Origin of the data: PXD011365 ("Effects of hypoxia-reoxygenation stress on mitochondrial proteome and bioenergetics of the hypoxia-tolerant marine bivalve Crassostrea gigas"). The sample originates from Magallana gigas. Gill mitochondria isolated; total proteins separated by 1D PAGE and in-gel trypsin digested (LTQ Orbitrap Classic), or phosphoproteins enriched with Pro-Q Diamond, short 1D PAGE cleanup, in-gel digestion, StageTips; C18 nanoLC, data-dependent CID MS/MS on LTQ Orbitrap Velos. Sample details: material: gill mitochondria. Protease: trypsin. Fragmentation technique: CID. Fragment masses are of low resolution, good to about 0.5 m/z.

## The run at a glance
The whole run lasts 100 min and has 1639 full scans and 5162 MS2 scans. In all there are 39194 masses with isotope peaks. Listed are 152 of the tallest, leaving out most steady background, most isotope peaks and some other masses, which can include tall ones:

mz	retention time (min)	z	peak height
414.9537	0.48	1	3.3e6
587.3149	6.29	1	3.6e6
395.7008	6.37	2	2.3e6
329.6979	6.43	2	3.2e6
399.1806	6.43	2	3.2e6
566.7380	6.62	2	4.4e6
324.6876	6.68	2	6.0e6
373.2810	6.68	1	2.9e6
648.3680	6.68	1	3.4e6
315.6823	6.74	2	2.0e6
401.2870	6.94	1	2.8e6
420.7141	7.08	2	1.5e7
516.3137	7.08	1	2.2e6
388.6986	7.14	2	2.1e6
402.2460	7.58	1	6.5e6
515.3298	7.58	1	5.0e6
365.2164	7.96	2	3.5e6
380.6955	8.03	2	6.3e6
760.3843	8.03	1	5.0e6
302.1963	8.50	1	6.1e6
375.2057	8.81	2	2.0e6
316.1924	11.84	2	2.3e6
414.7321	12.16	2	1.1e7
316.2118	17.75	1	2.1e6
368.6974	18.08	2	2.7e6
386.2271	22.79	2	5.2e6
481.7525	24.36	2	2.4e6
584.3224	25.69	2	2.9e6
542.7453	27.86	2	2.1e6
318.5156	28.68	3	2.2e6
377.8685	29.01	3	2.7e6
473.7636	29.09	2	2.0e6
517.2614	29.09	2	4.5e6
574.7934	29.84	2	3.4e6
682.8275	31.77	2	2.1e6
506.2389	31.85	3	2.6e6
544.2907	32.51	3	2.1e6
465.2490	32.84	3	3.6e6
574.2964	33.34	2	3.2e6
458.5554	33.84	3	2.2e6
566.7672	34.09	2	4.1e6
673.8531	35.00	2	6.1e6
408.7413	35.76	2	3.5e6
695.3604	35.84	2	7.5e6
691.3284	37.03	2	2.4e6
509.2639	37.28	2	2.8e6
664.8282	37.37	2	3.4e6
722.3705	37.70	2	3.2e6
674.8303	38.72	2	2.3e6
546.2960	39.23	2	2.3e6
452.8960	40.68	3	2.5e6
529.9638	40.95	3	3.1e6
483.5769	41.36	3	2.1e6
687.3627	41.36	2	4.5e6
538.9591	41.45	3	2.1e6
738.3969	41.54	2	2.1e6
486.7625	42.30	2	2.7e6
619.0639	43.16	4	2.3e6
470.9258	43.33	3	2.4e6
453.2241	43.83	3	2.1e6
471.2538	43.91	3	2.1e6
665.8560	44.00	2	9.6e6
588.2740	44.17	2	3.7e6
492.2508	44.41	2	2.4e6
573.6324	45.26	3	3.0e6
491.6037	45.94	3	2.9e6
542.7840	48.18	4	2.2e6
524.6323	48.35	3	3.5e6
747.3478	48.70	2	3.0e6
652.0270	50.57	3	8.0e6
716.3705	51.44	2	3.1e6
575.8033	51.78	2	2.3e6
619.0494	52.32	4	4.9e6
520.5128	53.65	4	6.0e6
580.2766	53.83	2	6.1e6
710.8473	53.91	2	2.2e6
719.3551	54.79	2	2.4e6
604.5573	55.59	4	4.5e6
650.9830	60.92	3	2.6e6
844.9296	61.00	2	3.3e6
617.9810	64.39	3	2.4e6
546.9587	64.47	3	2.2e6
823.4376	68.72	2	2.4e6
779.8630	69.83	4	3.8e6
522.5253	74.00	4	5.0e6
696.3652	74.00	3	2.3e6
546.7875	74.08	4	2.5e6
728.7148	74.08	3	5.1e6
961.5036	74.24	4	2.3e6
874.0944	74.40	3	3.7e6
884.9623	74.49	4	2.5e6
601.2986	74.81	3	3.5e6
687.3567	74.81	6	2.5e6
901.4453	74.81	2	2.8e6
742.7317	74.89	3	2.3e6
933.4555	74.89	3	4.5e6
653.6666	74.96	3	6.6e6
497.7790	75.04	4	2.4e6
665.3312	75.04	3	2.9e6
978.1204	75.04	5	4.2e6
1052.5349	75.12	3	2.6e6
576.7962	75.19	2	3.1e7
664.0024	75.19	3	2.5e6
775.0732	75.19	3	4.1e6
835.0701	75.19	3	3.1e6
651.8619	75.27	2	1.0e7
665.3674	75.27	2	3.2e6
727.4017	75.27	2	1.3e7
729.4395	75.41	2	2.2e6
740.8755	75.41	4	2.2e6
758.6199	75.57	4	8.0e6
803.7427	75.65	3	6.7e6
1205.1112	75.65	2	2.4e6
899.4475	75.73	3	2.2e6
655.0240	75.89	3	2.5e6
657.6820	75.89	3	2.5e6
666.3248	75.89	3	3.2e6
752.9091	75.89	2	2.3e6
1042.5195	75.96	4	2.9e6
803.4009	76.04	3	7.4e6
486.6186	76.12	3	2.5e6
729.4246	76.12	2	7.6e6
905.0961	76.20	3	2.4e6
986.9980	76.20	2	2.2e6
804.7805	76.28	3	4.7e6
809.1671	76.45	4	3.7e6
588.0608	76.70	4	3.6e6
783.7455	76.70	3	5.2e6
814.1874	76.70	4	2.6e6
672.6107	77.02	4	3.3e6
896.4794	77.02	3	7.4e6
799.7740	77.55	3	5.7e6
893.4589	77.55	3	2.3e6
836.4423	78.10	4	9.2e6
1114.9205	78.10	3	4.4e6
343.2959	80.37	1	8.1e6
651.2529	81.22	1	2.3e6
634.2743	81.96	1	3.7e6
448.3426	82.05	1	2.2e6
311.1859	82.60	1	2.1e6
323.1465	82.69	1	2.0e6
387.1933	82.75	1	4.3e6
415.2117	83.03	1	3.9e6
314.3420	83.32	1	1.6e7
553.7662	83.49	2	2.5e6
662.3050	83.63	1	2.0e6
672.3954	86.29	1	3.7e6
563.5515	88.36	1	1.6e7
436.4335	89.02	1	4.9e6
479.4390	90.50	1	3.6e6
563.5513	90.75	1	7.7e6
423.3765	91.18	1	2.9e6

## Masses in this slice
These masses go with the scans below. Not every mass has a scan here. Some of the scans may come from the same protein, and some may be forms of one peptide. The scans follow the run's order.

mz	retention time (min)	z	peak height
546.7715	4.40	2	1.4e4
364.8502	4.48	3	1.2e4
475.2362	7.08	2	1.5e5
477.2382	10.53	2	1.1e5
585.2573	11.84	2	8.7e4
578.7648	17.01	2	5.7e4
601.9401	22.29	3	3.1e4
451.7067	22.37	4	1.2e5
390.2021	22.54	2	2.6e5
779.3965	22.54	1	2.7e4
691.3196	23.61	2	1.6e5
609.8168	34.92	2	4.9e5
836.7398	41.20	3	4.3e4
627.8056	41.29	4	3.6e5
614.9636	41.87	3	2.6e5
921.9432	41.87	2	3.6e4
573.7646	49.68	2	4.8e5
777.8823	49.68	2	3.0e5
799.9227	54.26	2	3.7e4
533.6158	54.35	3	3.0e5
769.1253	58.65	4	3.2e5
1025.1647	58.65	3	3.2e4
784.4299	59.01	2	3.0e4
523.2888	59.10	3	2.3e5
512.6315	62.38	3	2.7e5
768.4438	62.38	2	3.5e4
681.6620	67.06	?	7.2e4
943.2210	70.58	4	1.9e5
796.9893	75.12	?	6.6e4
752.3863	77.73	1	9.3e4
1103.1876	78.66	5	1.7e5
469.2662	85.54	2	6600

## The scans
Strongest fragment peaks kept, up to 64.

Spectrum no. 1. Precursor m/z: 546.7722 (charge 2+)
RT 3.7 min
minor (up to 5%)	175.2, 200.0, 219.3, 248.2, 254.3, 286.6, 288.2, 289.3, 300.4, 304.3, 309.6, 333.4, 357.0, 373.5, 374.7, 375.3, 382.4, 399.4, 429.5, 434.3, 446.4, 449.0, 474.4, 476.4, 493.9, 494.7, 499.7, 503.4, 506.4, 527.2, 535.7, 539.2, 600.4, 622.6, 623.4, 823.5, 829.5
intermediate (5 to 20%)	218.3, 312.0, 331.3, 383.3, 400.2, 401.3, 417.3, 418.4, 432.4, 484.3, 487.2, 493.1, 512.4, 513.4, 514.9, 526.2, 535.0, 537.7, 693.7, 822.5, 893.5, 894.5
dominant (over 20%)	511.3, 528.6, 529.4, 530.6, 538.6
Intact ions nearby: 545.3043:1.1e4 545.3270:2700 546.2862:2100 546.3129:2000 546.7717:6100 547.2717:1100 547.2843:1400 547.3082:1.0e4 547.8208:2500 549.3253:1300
Explained peaks:
218.3 → y2
822.5 → y7
893.5 → y8
511.3 → y9++
400.2 → b4
600.4 → b6
254.3 → b3-NH3
382.4 → b4-H2O
383.3 → b4-NH3
537.7 → precursor-H2O++
823.5 → y7 isotope
894.5 → y8 isotope
Top hit: AKAEAEQM(ox)AK
Estimated confidence: confident, 99%
Runners-up: none

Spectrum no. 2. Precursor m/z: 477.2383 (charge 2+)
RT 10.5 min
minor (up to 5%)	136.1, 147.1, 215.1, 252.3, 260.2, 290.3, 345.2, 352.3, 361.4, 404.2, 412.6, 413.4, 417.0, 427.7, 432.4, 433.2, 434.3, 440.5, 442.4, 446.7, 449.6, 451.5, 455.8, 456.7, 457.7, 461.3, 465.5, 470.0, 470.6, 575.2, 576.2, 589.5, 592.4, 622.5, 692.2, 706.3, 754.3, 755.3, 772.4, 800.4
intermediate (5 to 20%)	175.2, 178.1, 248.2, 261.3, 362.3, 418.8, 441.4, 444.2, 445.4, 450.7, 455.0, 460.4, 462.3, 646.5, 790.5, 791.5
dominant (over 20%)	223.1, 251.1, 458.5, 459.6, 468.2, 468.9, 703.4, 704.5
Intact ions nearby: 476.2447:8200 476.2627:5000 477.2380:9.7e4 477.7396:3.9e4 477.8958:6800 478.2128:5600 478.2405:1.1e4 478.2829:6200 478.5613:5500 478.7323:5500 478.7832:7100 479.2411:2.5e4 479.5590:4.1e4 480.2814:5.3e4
Explained peaks:
147.1 → y1
248.2 → y2
362.3 → y3
646.5 → y6
703.4 → y7
790.5 → y8
251.1 → b2
592.4 → b6
706.3 → b7
345.2 → y3-NH3
772.4 → y8-H2O
223.1 → a2
468.2 → precursor-H2O++
704.5 → y7 isotope
791.5 → y8 isotope
Top hit: YSGGNLNTK
Estimated confidence: confident, 99%
Runners-up: none

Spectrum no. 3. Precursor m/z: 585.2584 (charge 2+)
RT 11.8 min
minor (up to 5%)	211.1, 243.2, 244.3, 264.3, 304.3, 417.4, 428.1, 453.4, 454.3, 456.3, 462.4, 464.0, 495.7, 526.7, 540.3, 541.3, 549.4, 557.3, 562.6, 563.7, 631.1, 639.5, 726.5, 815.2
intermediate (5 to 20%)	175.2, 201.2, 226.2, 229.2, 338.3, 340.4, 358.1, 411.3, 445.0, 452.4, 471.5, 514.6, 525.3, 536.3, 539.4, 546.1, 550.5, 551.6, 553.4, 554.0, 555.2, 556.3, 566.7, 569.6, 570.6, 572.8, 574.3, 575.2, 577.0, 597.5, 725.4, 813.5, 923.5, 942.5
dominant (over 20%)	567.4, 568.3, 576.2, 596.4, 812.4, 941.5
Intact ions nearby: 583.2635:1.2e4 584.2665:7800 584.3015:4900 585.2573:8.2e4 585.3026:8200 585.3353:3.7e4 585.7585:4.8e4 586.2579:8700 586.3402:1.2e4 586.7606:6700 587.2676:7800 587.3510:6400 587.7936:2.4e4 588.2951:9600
Explained peaks:
175.2 → y1
338.3 → y2
452.4 → y3
539.4 → y4
596.4 → y5
725.4 → y6
812.4 → y7
941.5 → y8
471.5 → y8++
229.2 → b2
358.1 → b3
574.3 → b5
923.5 → y8-H2O
211.1 → b2-H2O
340.4 → b3-H2O
556.3 → b5-H2O
201.2 → a2
576.2 → precursor-H2O++
540.3 → y4 isotope
557.3 → b5-H2O isotope
597.5 → y5 isotope
726.5 → y6 isotope
813.5 → y7 isotope
942.5 → y8 isotope
Top hit: VEESEGSNYR
Estimated confidence: confident, 99%
Runners-up: none

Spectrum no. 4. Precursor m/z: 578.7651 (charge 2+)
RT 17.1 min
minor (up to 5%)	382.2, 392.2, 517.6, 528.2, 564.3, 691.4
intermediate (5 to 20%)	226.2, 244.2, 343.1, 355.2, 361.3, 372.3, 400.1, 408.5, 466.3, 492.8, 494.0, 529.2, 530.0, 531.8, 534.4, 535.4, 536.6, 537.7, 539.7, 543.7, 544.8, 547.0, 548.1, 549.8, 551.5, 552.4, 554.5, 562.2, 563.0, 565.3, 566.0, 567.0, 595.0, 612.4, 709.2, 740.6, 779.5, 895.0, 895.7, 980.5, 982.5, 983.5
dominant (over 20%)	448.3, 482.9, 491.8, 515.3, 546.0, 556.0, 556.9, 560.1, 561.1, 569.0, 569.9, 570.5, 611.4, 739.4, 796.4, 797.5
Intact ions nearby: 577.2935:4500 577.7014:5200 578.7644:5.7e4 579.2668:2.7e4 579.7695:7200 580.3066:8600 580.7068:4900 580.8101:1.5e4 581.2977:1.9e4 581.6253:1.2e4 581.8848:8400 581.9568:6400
Explained peaks:
448.3 → y4
611.4 → y5
739.4 → y6
796.4 → y7
491.8 → y9++
535.4 → y10++
244.2 → b3-H2O
528.2 → b6-H2O
529.2 → b6-NH3
691.4 → b7-H2O
343.1 → b4-H2O or y3-H2O
361.3 → b4 or y3
982.5 → y9 or b10
612.4 → y5 isotope
740.6 → y6 isotope
797.5 → y7 isotope
Top hit: SSSVGQYSADR
Estimated confidence: confident, 99%
Runners-up: none

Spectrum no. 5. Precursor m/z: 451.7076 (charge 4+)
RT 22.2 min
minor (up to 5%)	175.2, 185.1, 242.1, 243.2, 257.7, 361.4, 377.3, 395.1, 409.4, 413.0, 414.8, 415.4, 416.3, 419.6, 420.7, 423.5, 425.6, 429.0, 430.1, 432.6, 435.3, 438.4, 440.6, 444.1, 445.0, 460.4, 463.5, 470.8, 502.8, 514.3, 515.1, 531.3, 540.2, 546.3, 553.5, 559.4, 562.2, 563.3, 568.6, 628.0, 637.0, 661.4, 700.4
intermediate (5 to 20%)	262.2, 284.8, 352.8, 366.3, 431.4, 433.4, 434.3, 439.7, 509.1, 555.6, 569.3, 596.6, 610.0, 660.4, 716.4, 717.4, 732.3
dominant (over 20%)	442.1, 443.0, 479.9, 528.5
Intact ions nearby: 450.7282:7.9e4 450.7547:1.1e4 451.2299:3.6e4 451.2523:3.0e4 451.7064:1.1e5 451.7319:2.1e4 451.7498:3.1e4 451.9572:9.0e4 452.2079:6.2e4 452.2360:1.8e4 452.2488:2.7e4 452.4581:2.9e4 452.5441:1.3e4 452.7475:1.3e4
Explained peaks:
175.2 → y1
262.2 → y2
377.3 → y3
514.3 → y4
479.9 → y8++
528.5 → y9++
352.8 → y9+++
660.4 → y5-NH3
284.8 → b5-H2O++
732.3 → b6-NH3
661.4 → y5-NH3 isotope
Top hit: QGERDYPPPSYHDSR
Estimated confidence: confident, 99%
Runners-up: none

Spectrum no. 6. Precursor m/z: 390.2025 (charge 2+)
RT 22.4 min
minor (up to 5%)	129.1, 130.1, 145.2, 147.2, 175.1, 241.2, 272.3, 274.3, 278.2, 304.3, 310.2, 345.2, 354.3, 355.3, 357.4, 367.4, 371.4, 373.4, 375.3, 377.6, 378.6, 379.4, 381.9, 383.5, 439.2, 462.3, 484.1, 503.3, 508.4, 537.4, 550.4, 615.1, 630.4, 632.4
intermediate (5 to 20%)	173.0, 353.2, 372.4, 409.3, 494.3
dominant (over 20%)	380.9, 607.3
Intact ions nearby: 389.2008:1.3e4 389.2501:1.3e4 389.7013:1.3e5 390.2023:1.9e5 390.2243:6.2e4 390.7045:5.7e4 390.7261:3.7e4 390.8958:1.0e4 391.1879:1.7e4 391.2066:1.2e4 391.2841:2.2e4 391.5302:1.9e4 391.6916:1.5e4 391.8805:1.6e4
Explained peaks:
278.2 → y2
494.3 → y4
607.3 → y5
173.0 → b2
630.4 → b6
145.2 → a2
380.9 → precursor-H2O++
Top hit: TAIDTKM
Estimated confidence: confident, 98%
Runners-up: none

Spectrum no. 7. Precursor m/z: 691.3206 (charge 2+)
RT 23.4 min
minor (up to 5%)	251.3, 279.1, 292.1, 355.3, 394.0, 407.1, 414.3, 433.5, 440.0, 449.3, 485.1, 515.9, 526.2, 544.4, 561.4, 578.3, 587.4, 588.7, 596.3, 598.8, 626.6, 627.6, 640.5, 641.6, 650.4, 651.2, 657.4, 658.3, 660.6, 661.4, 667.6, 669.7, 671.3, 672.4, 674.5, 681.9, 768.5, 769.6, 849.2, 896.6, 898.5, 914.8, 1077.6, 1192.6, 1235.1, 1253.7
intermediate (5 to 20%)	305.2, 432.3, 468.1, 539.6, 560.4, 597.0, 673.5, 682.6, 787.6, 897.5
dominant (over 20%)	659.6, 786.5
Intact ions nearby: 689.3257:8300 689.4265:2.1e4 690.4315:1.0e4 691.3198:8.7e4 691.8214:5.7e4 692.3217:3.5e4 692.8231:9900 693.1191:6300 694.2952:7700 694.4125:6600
Explained peaks:
432.3 → y4
560.4 → y5
786.5 → y7
539.6 → y9++
1192.6 → y10
597.0 → y10++
305.2 → b2
468.1 → b3
414.3 → y4-H2O
672.4 → y6-NH3
768.5 → y7-H2O
896.6 → y8-H2O
897.5 → y8-NH3
682.6 → precursor-H2O++
433.5 → y4 isotope
561.4 → y5 isotope
769.6 → y7-H2O isotope
787.6 → y7 isotope
898.5 → y8-NH3 isotope
Top hit: (ac)-M(ox)DYQPEKPSTK
Estimated confidence: confident, 99%
Runners-up: none

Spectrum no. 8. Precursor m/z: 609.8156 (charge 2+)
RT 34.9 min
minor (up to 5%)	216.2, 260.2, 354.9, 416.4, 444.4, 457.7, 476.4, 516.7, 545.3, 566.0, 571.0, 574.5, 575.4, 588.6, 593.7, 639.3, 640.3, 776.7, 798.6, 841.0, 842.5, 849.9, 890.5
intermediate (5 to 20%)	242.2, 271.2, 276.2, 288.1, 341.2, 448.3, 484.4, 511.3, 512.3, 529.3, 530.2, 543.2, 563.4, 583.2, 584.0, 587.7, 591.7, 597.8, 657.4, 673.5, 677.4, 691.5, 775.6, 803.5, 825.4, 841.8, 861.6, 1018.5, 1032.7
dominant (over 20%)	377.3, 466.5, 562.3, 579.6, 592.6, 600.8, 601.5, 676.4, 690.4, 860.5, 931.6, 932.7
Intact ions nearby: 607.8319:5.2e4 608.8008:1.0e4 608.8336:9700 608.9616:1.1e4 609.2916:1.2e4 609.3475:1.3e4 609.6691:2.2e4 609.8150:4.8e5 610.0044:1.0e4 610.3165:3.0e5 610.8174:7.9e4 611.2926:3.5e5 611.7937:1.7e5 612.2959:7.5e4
Explained peaks:
276.2 → y2
377.3 → y3
448.3 → y4
562.3 → y5
690.4 → y6
803.5 → y7
860.5 → y8
931.6 → y9
466.5 → y9++
1032.7 → y10
288.1 → b2
416.4 → b4
529.3 → b5
657.4 → b6
545.3 → y5-NH3
341.2 → b3-H2O
511.3 → b5-H2O
639.3 → b6-H2O
825.4 → b8-NH3
260.2 → a2
600.8 → precursor-H2O++
563.4 → y5 isotope
691.5 → y6 isotope
861.6 → y8 isotope
932.7 → y9 isotope
Top hit: WTAGLQNATTR
Estimated confidence: confident, 99%
Runners-up: none

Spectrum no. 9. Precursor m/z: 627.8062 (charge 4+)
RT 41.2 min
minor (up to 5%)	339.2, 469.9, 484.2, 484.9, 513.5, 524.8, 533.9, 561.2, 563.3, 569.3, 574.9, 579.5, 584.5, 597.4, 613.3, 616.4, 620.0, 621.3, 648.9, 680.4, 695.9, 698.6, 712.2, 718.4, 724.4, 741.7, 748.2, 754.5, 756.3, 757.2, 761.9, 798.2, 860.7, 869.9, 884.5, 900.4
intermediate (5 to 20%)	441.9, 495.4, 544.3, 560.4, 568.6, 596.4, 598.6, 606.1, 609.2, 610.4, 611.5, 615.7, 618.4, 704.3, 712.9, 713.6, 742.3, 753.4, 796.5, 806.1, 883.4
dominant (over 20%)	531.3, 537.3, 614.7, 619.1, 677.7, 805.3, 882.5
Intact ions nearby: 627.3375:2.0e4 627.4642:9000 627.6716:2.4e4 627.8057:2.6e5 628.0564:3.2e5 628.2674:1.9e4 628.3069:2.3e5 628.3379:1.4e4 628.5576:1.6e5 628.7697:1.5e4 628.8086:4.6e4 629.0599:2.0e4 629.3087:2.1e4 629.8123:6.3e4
Explained peaks:
677.7 → y12++
712.9 → y13++
805.3 → y15++
537.3 → y15+++
900.4 → b8
753.4 → b7-H2O
882.5 → b8-H2O
441.9 → b8-H2O++
754.5 → b7-H2O isotope
883.4 → b8-H2O isotope
Top hit: EGVAREEEPSAGTVEFPERGYAK
Estimated confidence: confident, 99%
Runners-up: none

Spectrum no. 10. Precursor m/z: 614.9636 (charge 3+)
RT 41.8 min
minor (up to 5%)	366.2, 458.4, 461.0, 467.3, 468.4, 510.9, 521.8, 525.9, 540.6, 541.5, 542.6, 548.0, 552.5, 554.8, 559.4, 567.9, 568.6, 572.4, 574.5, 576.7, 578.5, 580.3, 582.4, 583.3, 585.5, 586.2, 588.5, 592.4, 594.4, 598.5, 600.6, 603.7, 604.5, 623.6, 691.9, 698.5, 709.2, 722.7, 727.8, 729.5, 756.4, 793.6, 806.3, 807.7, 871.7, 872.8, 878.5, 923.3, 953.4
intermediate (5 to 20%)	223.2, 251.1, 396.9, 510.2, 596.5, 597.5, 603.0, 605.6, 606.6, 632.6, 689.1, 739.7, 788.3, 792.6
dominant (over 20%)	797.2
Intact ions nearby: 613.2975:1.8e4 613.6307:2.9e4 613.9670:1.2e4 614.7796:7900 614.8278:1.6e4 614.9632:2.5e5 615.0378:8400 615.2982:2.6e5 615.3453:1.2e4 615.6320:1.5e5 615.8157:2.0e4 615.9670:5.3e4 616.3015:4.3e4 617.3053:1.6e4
Explained peaks:
792.6 → y7
396.9 → y7++
461.0 → y8++
510.2 → y9++
567.9 → y10++
632.6 → y11++
689.1 → y12++
739.7 → y13++
797.2 → y14++
251.1 → b2
580.3 → b5
923.3 → b8
806.3 → b7-H2O
223.2 → a2
788.3 → y14-H2O++ or y14-NH3++
793.6 → y7 isotope
Top hit: SYDTLEDVKPEQGYAK
Estimated confidence: confident, 99%
Runners-up: none

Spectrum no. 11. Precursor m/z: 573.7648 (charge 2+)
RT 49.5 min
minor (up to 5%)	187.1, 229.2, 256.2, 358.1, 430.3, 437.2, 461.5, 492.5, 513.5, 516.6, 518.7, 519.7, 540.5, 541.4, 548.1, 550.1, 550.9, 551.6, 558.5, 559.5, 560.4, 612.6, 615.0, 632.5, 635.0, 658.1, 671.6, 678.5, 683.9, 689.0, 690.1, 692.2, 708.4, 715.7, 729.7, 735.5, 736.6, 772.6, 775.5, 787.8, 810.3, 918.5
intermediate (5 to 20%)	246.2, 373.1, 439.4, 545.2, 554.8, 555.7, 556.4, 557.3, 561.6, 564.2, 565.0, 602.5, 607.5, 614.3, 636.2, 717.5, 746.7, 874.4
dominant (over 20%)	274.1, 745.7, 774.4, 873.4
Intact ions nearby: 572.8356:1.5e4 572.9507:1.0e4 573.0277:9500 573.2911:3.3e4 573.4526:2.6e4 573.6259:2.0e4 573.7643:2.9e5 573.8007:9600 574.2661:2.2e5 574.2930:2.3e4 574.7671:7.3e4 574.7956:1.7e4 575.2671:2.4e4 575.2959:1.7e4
Explained peaks:
439.4 → y3
602.5 → y4
717.5 → y5
774.4 → y6
873.4 → y7
274.1 → b2
373.1 → b3
430.3 → b4
545.2 → b5
708.4 → b6
256.2 → b2-H2O
246.2 → a2
775.5 → y6 isotope
874.4 → y7 isotope
Top hit: SWVGDYYTR
Estimated confidence: confident, 99%
Runners-up: none

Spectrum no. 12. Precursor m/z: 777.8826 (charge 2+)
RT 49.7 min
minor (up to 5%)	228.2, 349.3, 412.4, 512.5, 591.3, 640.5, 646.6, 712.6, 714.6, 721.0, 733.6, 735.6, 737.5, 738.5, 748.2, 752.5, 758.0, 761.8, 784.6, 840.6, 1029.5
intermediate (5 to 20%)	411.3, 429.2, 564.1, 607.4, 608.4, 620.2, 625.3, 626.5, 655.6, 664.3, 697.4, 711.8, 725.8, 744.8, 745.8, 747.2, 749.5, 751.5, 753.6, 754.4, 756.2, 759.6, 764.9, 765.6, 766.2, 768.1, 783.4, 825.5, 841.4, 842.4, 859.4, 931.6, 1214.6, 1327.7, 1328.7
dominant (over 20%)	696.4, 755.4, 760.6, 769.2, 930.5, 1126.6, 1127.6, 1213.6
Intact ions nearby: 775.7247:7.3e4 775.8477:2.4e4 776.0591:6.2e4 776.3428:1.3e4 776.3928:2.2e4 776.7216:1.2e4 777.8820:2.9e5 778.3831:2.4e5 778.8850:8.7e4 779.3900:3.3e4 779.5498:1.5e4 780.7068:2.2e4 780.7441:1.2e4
Explained peaks: -
Top hit: no peptide assigned

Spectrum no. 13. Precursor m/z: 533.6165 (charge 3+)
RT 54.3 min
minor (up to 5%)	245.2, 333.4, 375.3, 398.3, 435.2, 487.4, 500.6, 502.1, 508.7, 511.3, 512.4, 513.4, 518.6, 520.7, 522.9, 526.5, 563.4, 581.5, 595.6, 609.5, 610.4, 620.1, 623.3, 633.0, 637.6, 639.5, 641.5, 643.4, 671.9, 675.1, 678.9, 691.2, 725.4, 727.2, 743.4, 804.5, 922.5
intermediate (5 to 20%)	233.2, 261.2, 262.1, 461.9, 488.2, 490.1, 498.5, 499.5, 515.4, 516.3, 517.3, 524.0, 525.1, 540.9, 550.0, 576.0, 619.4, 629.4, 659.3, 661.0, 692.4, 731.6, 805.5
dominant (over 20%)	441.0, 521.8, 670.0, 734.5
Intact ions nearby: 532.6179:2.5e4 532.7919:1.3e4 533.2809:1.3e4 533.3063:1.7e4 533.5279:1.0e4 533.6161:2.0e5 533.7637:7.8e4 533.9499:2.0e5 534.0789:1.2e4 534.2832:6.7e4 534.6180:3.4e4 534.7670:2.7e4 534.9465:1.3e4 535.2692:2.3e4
Explained peaks:
398.3 → y3
511.3 → y4
922.5 → y7
461.9 → y7++
576.0 → y9++
619.4 → y10++
743.4 → y12++
441.0 → y11-H2O+++
734.5 → y12-H2O++
490.1 → y12-H2O+++
233.2 → a2
261.2 → y2 or b2
661.0 → b11-H2O++ or y11-H2O++
670.0 → y11++ or b11++
Top hit: LFTSVEPWQLHNK
Estimated confidence: confident, 99%
Runners-up: none

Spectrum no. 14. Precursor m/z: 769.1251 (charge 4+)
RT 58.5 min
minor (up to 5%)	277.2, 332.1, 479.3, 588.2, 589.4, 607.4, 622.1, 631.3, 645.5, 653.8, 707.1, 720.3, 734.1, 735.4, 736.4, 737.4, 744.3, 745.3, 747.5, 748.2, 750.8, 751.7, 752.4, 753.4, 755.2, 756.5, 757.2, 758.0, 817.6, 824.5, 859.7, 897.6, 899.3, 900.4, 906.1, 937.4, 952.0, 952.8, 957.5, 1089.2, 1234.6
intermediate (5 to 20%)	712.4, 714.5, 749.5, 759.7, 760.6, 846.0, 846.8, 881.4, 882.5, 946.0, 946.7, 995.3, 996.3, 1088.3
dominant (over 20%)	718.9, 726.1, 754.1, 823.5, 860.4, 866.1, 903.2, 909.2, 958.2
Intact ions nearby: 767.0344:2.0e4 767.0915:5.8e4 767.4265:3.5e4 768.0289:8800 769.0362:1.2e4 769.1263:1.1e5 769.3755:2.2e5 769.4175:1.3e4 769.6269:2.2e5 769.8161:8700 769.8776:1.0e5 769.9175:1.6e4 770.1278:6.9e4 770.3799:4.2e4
Explained peaks:
846.0 → y15++
946.0 → y17++
1088.3 → y20++
726.1 → y20+++
823.5 → y22+++
866.1 → y23+++
909.2 → y24+++
958.2 → y25+++
479.3 → b4
607.4 → b5
899.3 → b7
332.1 → b3-H2O
752.4 → b6-H2O
882.5 → b7-NH3
903.2 → y24-H2O+++ or y24-NH3+++
Top hit: TTFEQYEGQVEAGVYESKPQDRGDIVK
Estimated confidence: confident, 99%
Runners-up: none

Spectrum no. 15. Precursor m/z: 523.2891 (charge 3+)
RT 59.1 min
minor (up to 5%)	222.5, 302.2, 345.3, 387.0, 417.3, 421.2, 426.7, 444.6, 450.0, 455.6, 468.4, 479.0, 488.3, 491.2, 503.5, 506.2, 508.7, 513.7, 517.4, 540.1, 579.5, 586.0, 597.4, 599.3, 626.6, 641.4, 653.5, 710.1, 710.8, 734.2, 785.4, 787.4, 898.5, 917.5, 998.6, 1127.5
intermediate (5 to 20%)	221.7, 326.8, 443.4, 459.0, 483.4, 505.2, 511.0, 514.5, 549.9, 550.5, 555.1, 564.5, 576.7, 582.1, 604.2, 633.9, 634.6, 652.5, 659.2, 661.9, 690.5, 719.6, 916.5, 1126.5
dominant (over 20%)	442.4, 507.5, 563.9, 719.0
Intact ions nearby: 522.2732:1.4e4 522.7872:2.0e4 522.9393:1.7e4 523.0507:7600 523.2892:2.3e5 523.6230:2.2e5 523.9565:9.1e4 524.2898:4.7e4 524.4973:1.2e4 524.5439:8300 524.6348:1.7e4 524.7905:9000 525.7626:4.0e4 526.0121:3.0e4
Explained peaks:
345.3 → y3
442.4 → y4
221.7 → y4++
652.5 → y6
326.8 → y6++
633.9 → y11++
690.5 → y12++
719.0 → y13++
302.2 → b3
659.2 → b6
787.4 → b7
916.5 → b8
459.0 → b8++
507.5 → b9++
1126.5 → b10
563.9 → b10++
443.4 → y4 isotope
653.5 → y6 isotope
917.5 → b8 isotope
1127.5 → b10 isotope
Top hit: MGLDIEKEPIPGIR
Estimated confidence: confident, 99%
Runners-up: none

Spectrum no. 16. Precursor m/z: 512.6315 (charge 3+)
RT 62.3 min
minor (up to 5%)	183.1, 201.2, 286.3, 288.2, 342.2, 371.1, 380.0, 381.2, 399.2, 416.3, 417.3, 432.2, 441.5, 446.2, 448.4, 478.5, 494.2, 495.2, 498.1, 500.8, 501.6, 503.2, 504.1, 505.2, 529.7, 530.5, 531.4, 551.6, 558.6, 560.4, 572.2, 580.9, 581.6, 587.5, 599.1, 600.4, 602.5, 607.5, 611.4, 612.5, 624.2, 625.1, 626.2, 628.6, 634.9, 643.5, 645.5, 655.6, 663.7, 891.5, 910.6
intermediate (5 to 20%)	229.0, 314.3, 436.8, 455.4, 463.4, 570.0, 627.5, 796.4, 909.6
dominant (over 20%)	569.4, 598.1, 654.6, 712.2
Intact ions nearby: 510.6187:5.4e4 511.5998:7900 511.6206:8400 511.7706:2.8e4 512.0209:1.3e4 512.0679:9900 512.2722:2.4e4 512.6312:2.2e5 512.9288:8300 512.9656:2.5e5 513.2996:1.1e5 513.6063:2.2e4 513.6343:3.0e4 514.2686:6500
Explained peaks:
288.2 → y2
417.3 → y3
530.5 → y4
627.5 → y5
463.4 → y8++
569.4 → y10++
598.1 → y11++
654.6 → y12++
436.8 → y12+++
712.2 → y13++
229.0 → b2
342.2 → b3
796.4 → b8
909.6 → b9
455.4 → b9++
504.1 → b10++
625.1 → b12++
201.2 → a2
314.3 → a3 or y5++
531.4 → y4 isotope
628.6 → y5 isotope
910.6 → b9 isotope
Top hit: IDLGPDGKLPLEIR
Estimated confidence: confident, 99%
Runners-up: none

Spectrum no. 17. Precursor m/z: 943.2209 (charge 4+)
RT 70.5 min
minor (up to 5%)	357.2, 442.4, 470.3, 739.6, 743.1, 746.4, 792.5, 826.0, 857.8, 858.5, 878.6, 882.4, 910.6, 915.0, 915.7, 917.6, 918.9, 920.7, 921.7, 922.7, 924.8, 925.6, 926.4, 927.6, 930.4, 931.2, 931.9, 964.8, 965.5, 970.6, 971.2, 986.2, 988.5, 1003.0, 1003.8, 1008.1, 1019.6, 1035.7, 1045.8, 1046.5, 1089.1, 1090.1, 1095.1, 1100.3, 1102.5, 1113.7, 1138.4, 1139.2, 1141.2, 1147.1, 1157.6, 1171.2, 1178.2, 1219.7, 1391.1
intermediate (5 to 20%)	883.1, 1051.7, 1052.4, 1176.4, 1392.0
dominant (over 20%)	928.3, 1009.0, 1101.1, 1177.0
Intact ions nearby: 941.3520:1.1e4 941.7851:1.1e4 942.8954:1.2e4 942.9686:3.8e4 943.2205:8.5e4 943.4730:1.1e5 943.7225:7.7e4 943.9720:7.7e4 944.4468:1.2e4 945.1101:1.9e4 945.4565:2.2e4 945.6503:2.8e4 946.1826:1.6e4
Explained peaks:
792.5 → y7
739.6 → y13++
878.6 → y15++
1035.7 → y18++
1051.7 → y28+++
1176.4 → y32+++
1089.1 → b20++
Top hit: IEGGIFENQPISEEGVVKSYDTLEDVKPEQGYAK isolated at M+1
Estimated confidence: confident, 98%
Runners-up: none

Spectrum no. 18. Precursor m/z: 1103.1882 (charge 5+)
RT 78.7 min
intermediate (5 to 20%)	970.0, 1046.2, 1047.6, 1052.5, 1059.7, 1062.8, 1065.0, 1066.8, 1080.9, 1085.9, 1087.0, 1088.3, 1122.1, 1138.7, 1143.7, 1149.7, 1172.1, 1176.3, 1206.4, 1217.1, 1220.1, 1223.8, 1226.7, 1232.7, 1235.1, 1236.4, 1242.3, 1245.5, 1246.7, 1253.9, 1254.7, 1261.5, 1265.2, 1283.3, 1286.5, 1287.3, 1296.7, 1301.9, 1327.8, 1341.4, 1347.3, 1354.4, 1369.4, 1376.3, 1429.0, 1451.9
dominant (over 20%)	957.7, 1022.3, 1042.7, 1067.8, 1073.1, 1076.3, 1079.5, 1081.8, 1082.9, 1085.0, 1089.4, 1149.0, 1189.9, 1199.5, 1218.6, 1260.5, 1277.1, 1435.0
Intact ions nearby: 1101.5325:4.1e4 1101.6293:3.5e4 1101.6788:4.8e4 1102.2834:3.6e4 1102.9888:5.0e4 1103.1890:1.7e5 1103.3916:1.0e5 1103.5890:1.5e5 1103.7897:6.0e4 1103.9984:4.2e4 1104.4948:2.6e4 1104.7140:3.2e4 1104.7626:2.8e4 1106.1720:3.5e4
Explained peaks: -
Top hit: none found

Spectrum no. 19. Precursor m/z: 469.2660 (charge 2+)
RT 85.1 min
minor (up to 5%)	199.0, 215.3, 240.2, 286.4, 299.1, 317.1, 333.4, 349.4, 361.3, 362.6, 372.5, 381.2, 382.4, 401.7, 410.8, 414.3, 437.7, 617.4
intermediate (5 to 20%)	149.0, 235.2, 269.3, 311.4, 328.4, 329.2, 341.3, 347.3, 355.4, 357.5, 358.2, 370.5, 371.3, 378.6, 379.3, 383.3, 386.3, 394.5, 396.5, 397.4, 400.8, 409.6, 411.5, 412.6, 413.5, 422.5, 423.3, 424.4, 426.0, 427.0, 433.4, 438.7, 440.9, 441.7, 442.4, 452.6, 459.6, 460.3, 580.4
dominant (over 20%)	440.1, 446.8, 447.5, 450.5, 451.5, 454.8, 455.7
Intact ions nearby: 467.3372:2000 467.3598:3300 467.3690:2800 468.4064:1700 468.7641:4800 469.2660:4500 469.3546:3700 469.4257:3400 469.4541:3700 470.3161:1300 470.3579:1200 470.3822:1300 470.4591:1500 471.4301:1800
Explained peaks: -
Top hit: unidentified

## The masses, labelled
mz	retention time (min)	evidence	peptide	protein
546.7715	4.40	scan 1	AKAEAEQM(ox)AK	Band 7 domain-containing protein (A0A8W8L6N7)
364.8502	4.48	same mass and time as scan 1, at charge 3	AKAEAEQM(ox)AK	Band 7 domain-containing protein (A0A8W8L6N7)
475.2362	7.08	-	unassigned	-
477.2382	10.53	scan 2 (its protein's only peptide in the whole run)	YSGGNLNTK	Ig-like domain-containing protein (A0A8W8J9N0) (rests on one peptide)
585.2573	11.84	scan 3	VEESEGSNYR	Doublecortin domain-containing protein (A0A8W8N3R4)
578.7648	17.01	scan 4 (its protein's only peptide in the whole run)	SSSVGQYSADR	Pericentriolar material 1 protein C-terminal domain-containing protein (A0A8W8KJK1) (rests on one peptide)
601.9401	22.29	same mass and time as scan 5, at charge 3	QGERDYPPPSYHDSR	Prominin-1 (K1PJ91)
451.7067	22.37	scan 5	QGERDYPPPSYHDSR	Prominin-1 (K1PJ91)
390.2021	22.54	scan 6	TAIDTKM	Amino acid transporter (A0A8W8MCM7)
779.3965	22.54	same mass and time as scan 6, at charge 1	TAIDTKM	Amino acid transporter (A0A8W8MCM7)
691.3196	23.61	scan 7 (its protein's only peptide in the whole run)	(ac)-M(ox)DYQPEKPSTK	V-type proton ATPase 21 kDa proteolipid subunit c'' (A0A8W8JMS4) (rests on one peptide)
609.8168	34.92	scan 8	WTAGLQNATTR	Voltage-dependent calcium channel gamma-5 subunit (K1QX73)
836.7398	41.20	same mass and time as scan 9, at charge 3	EGVAREEEPSAGTVEFPERGYAK	LIM domain and actin-binding protein 1 (K1QT91)
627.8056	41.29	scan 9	EGVAREEEPSAGTVEFPERGYAK	LIM domain and actin-binding protein 1 (K1QT91)
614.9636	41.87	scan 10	SYDTLEDVKPEQGYAK	LIM domain and actin-binding protein 1 (K1QT91)
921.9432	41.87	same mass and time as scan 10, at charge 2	SYDTLEDVKPEQGYAK	LIM domain and actin-binding protein 1 (K1QT91)
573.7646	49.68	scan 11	SWVGDYYTR	Uncharacterized protein (A0A8W8NIT9)
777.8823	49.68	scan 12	unassigned	-
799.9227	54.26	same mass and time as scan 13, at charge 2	LFTSVEPWQLHNK	Methanethiol oxidase (K1QI40)
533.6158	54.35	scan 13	LFTSVEPWQLHNK	Methanethiol oxidase (K1QI40)
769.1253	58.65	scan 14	TTFEQYEGQVEAGVYESKPQDRGDIVK	LIM domain and actin-binding protein 1 (K1QT91)
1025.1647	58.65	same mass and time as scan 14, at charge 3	TTFEQYEGQVEAGVYESKPQDRGDIVK	LIM domain and actin-binding protein 1 (K1QT91)
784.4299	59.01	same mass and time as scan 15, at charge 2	MGLDIEKEPIPGIR	Myosin-VIIa (A0A8W8J1D5)
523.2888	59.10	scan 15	MGLDIEKEPIPGIR	Myosin-VIIa (A0A8W8J1D5)
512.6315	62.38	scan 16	IDLGPDGKLPLEIR	Methanethiol oxidase (K1QI40)
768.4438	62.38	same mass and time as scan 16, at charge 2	IDLGPDGKLPLEIR	Methanethiol oxidase (K1QI40)
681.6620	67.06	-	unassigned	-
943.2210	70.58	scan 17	IEGGIFENQPISEEGVVKSYDTLEDVKPEQGYAK isolated at M+1	LIM domain and actin-binding protein 1 (K1QT91)
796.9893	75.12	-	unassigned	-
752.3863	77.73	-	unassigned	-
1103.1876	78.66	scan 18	unassigned	-
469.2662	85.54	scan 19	unassigned	-

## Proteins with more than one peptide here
- Scans 9, 10, 14 and 17: 4 peptides of LIM domain and actin-binding protein 1 (CGI_10012729, K1QT91, Magallana gigas). These scans cover residues 712-745, 868-894 and 1040-1062 of its 1387 residues.
- Scans 13 and 16: 2 peptides of Methanethiol oxidase (CGI_10018510, K1QI40, Magallana gigas). These scans cover residues 117-129 and 239-252 of its 479 residues.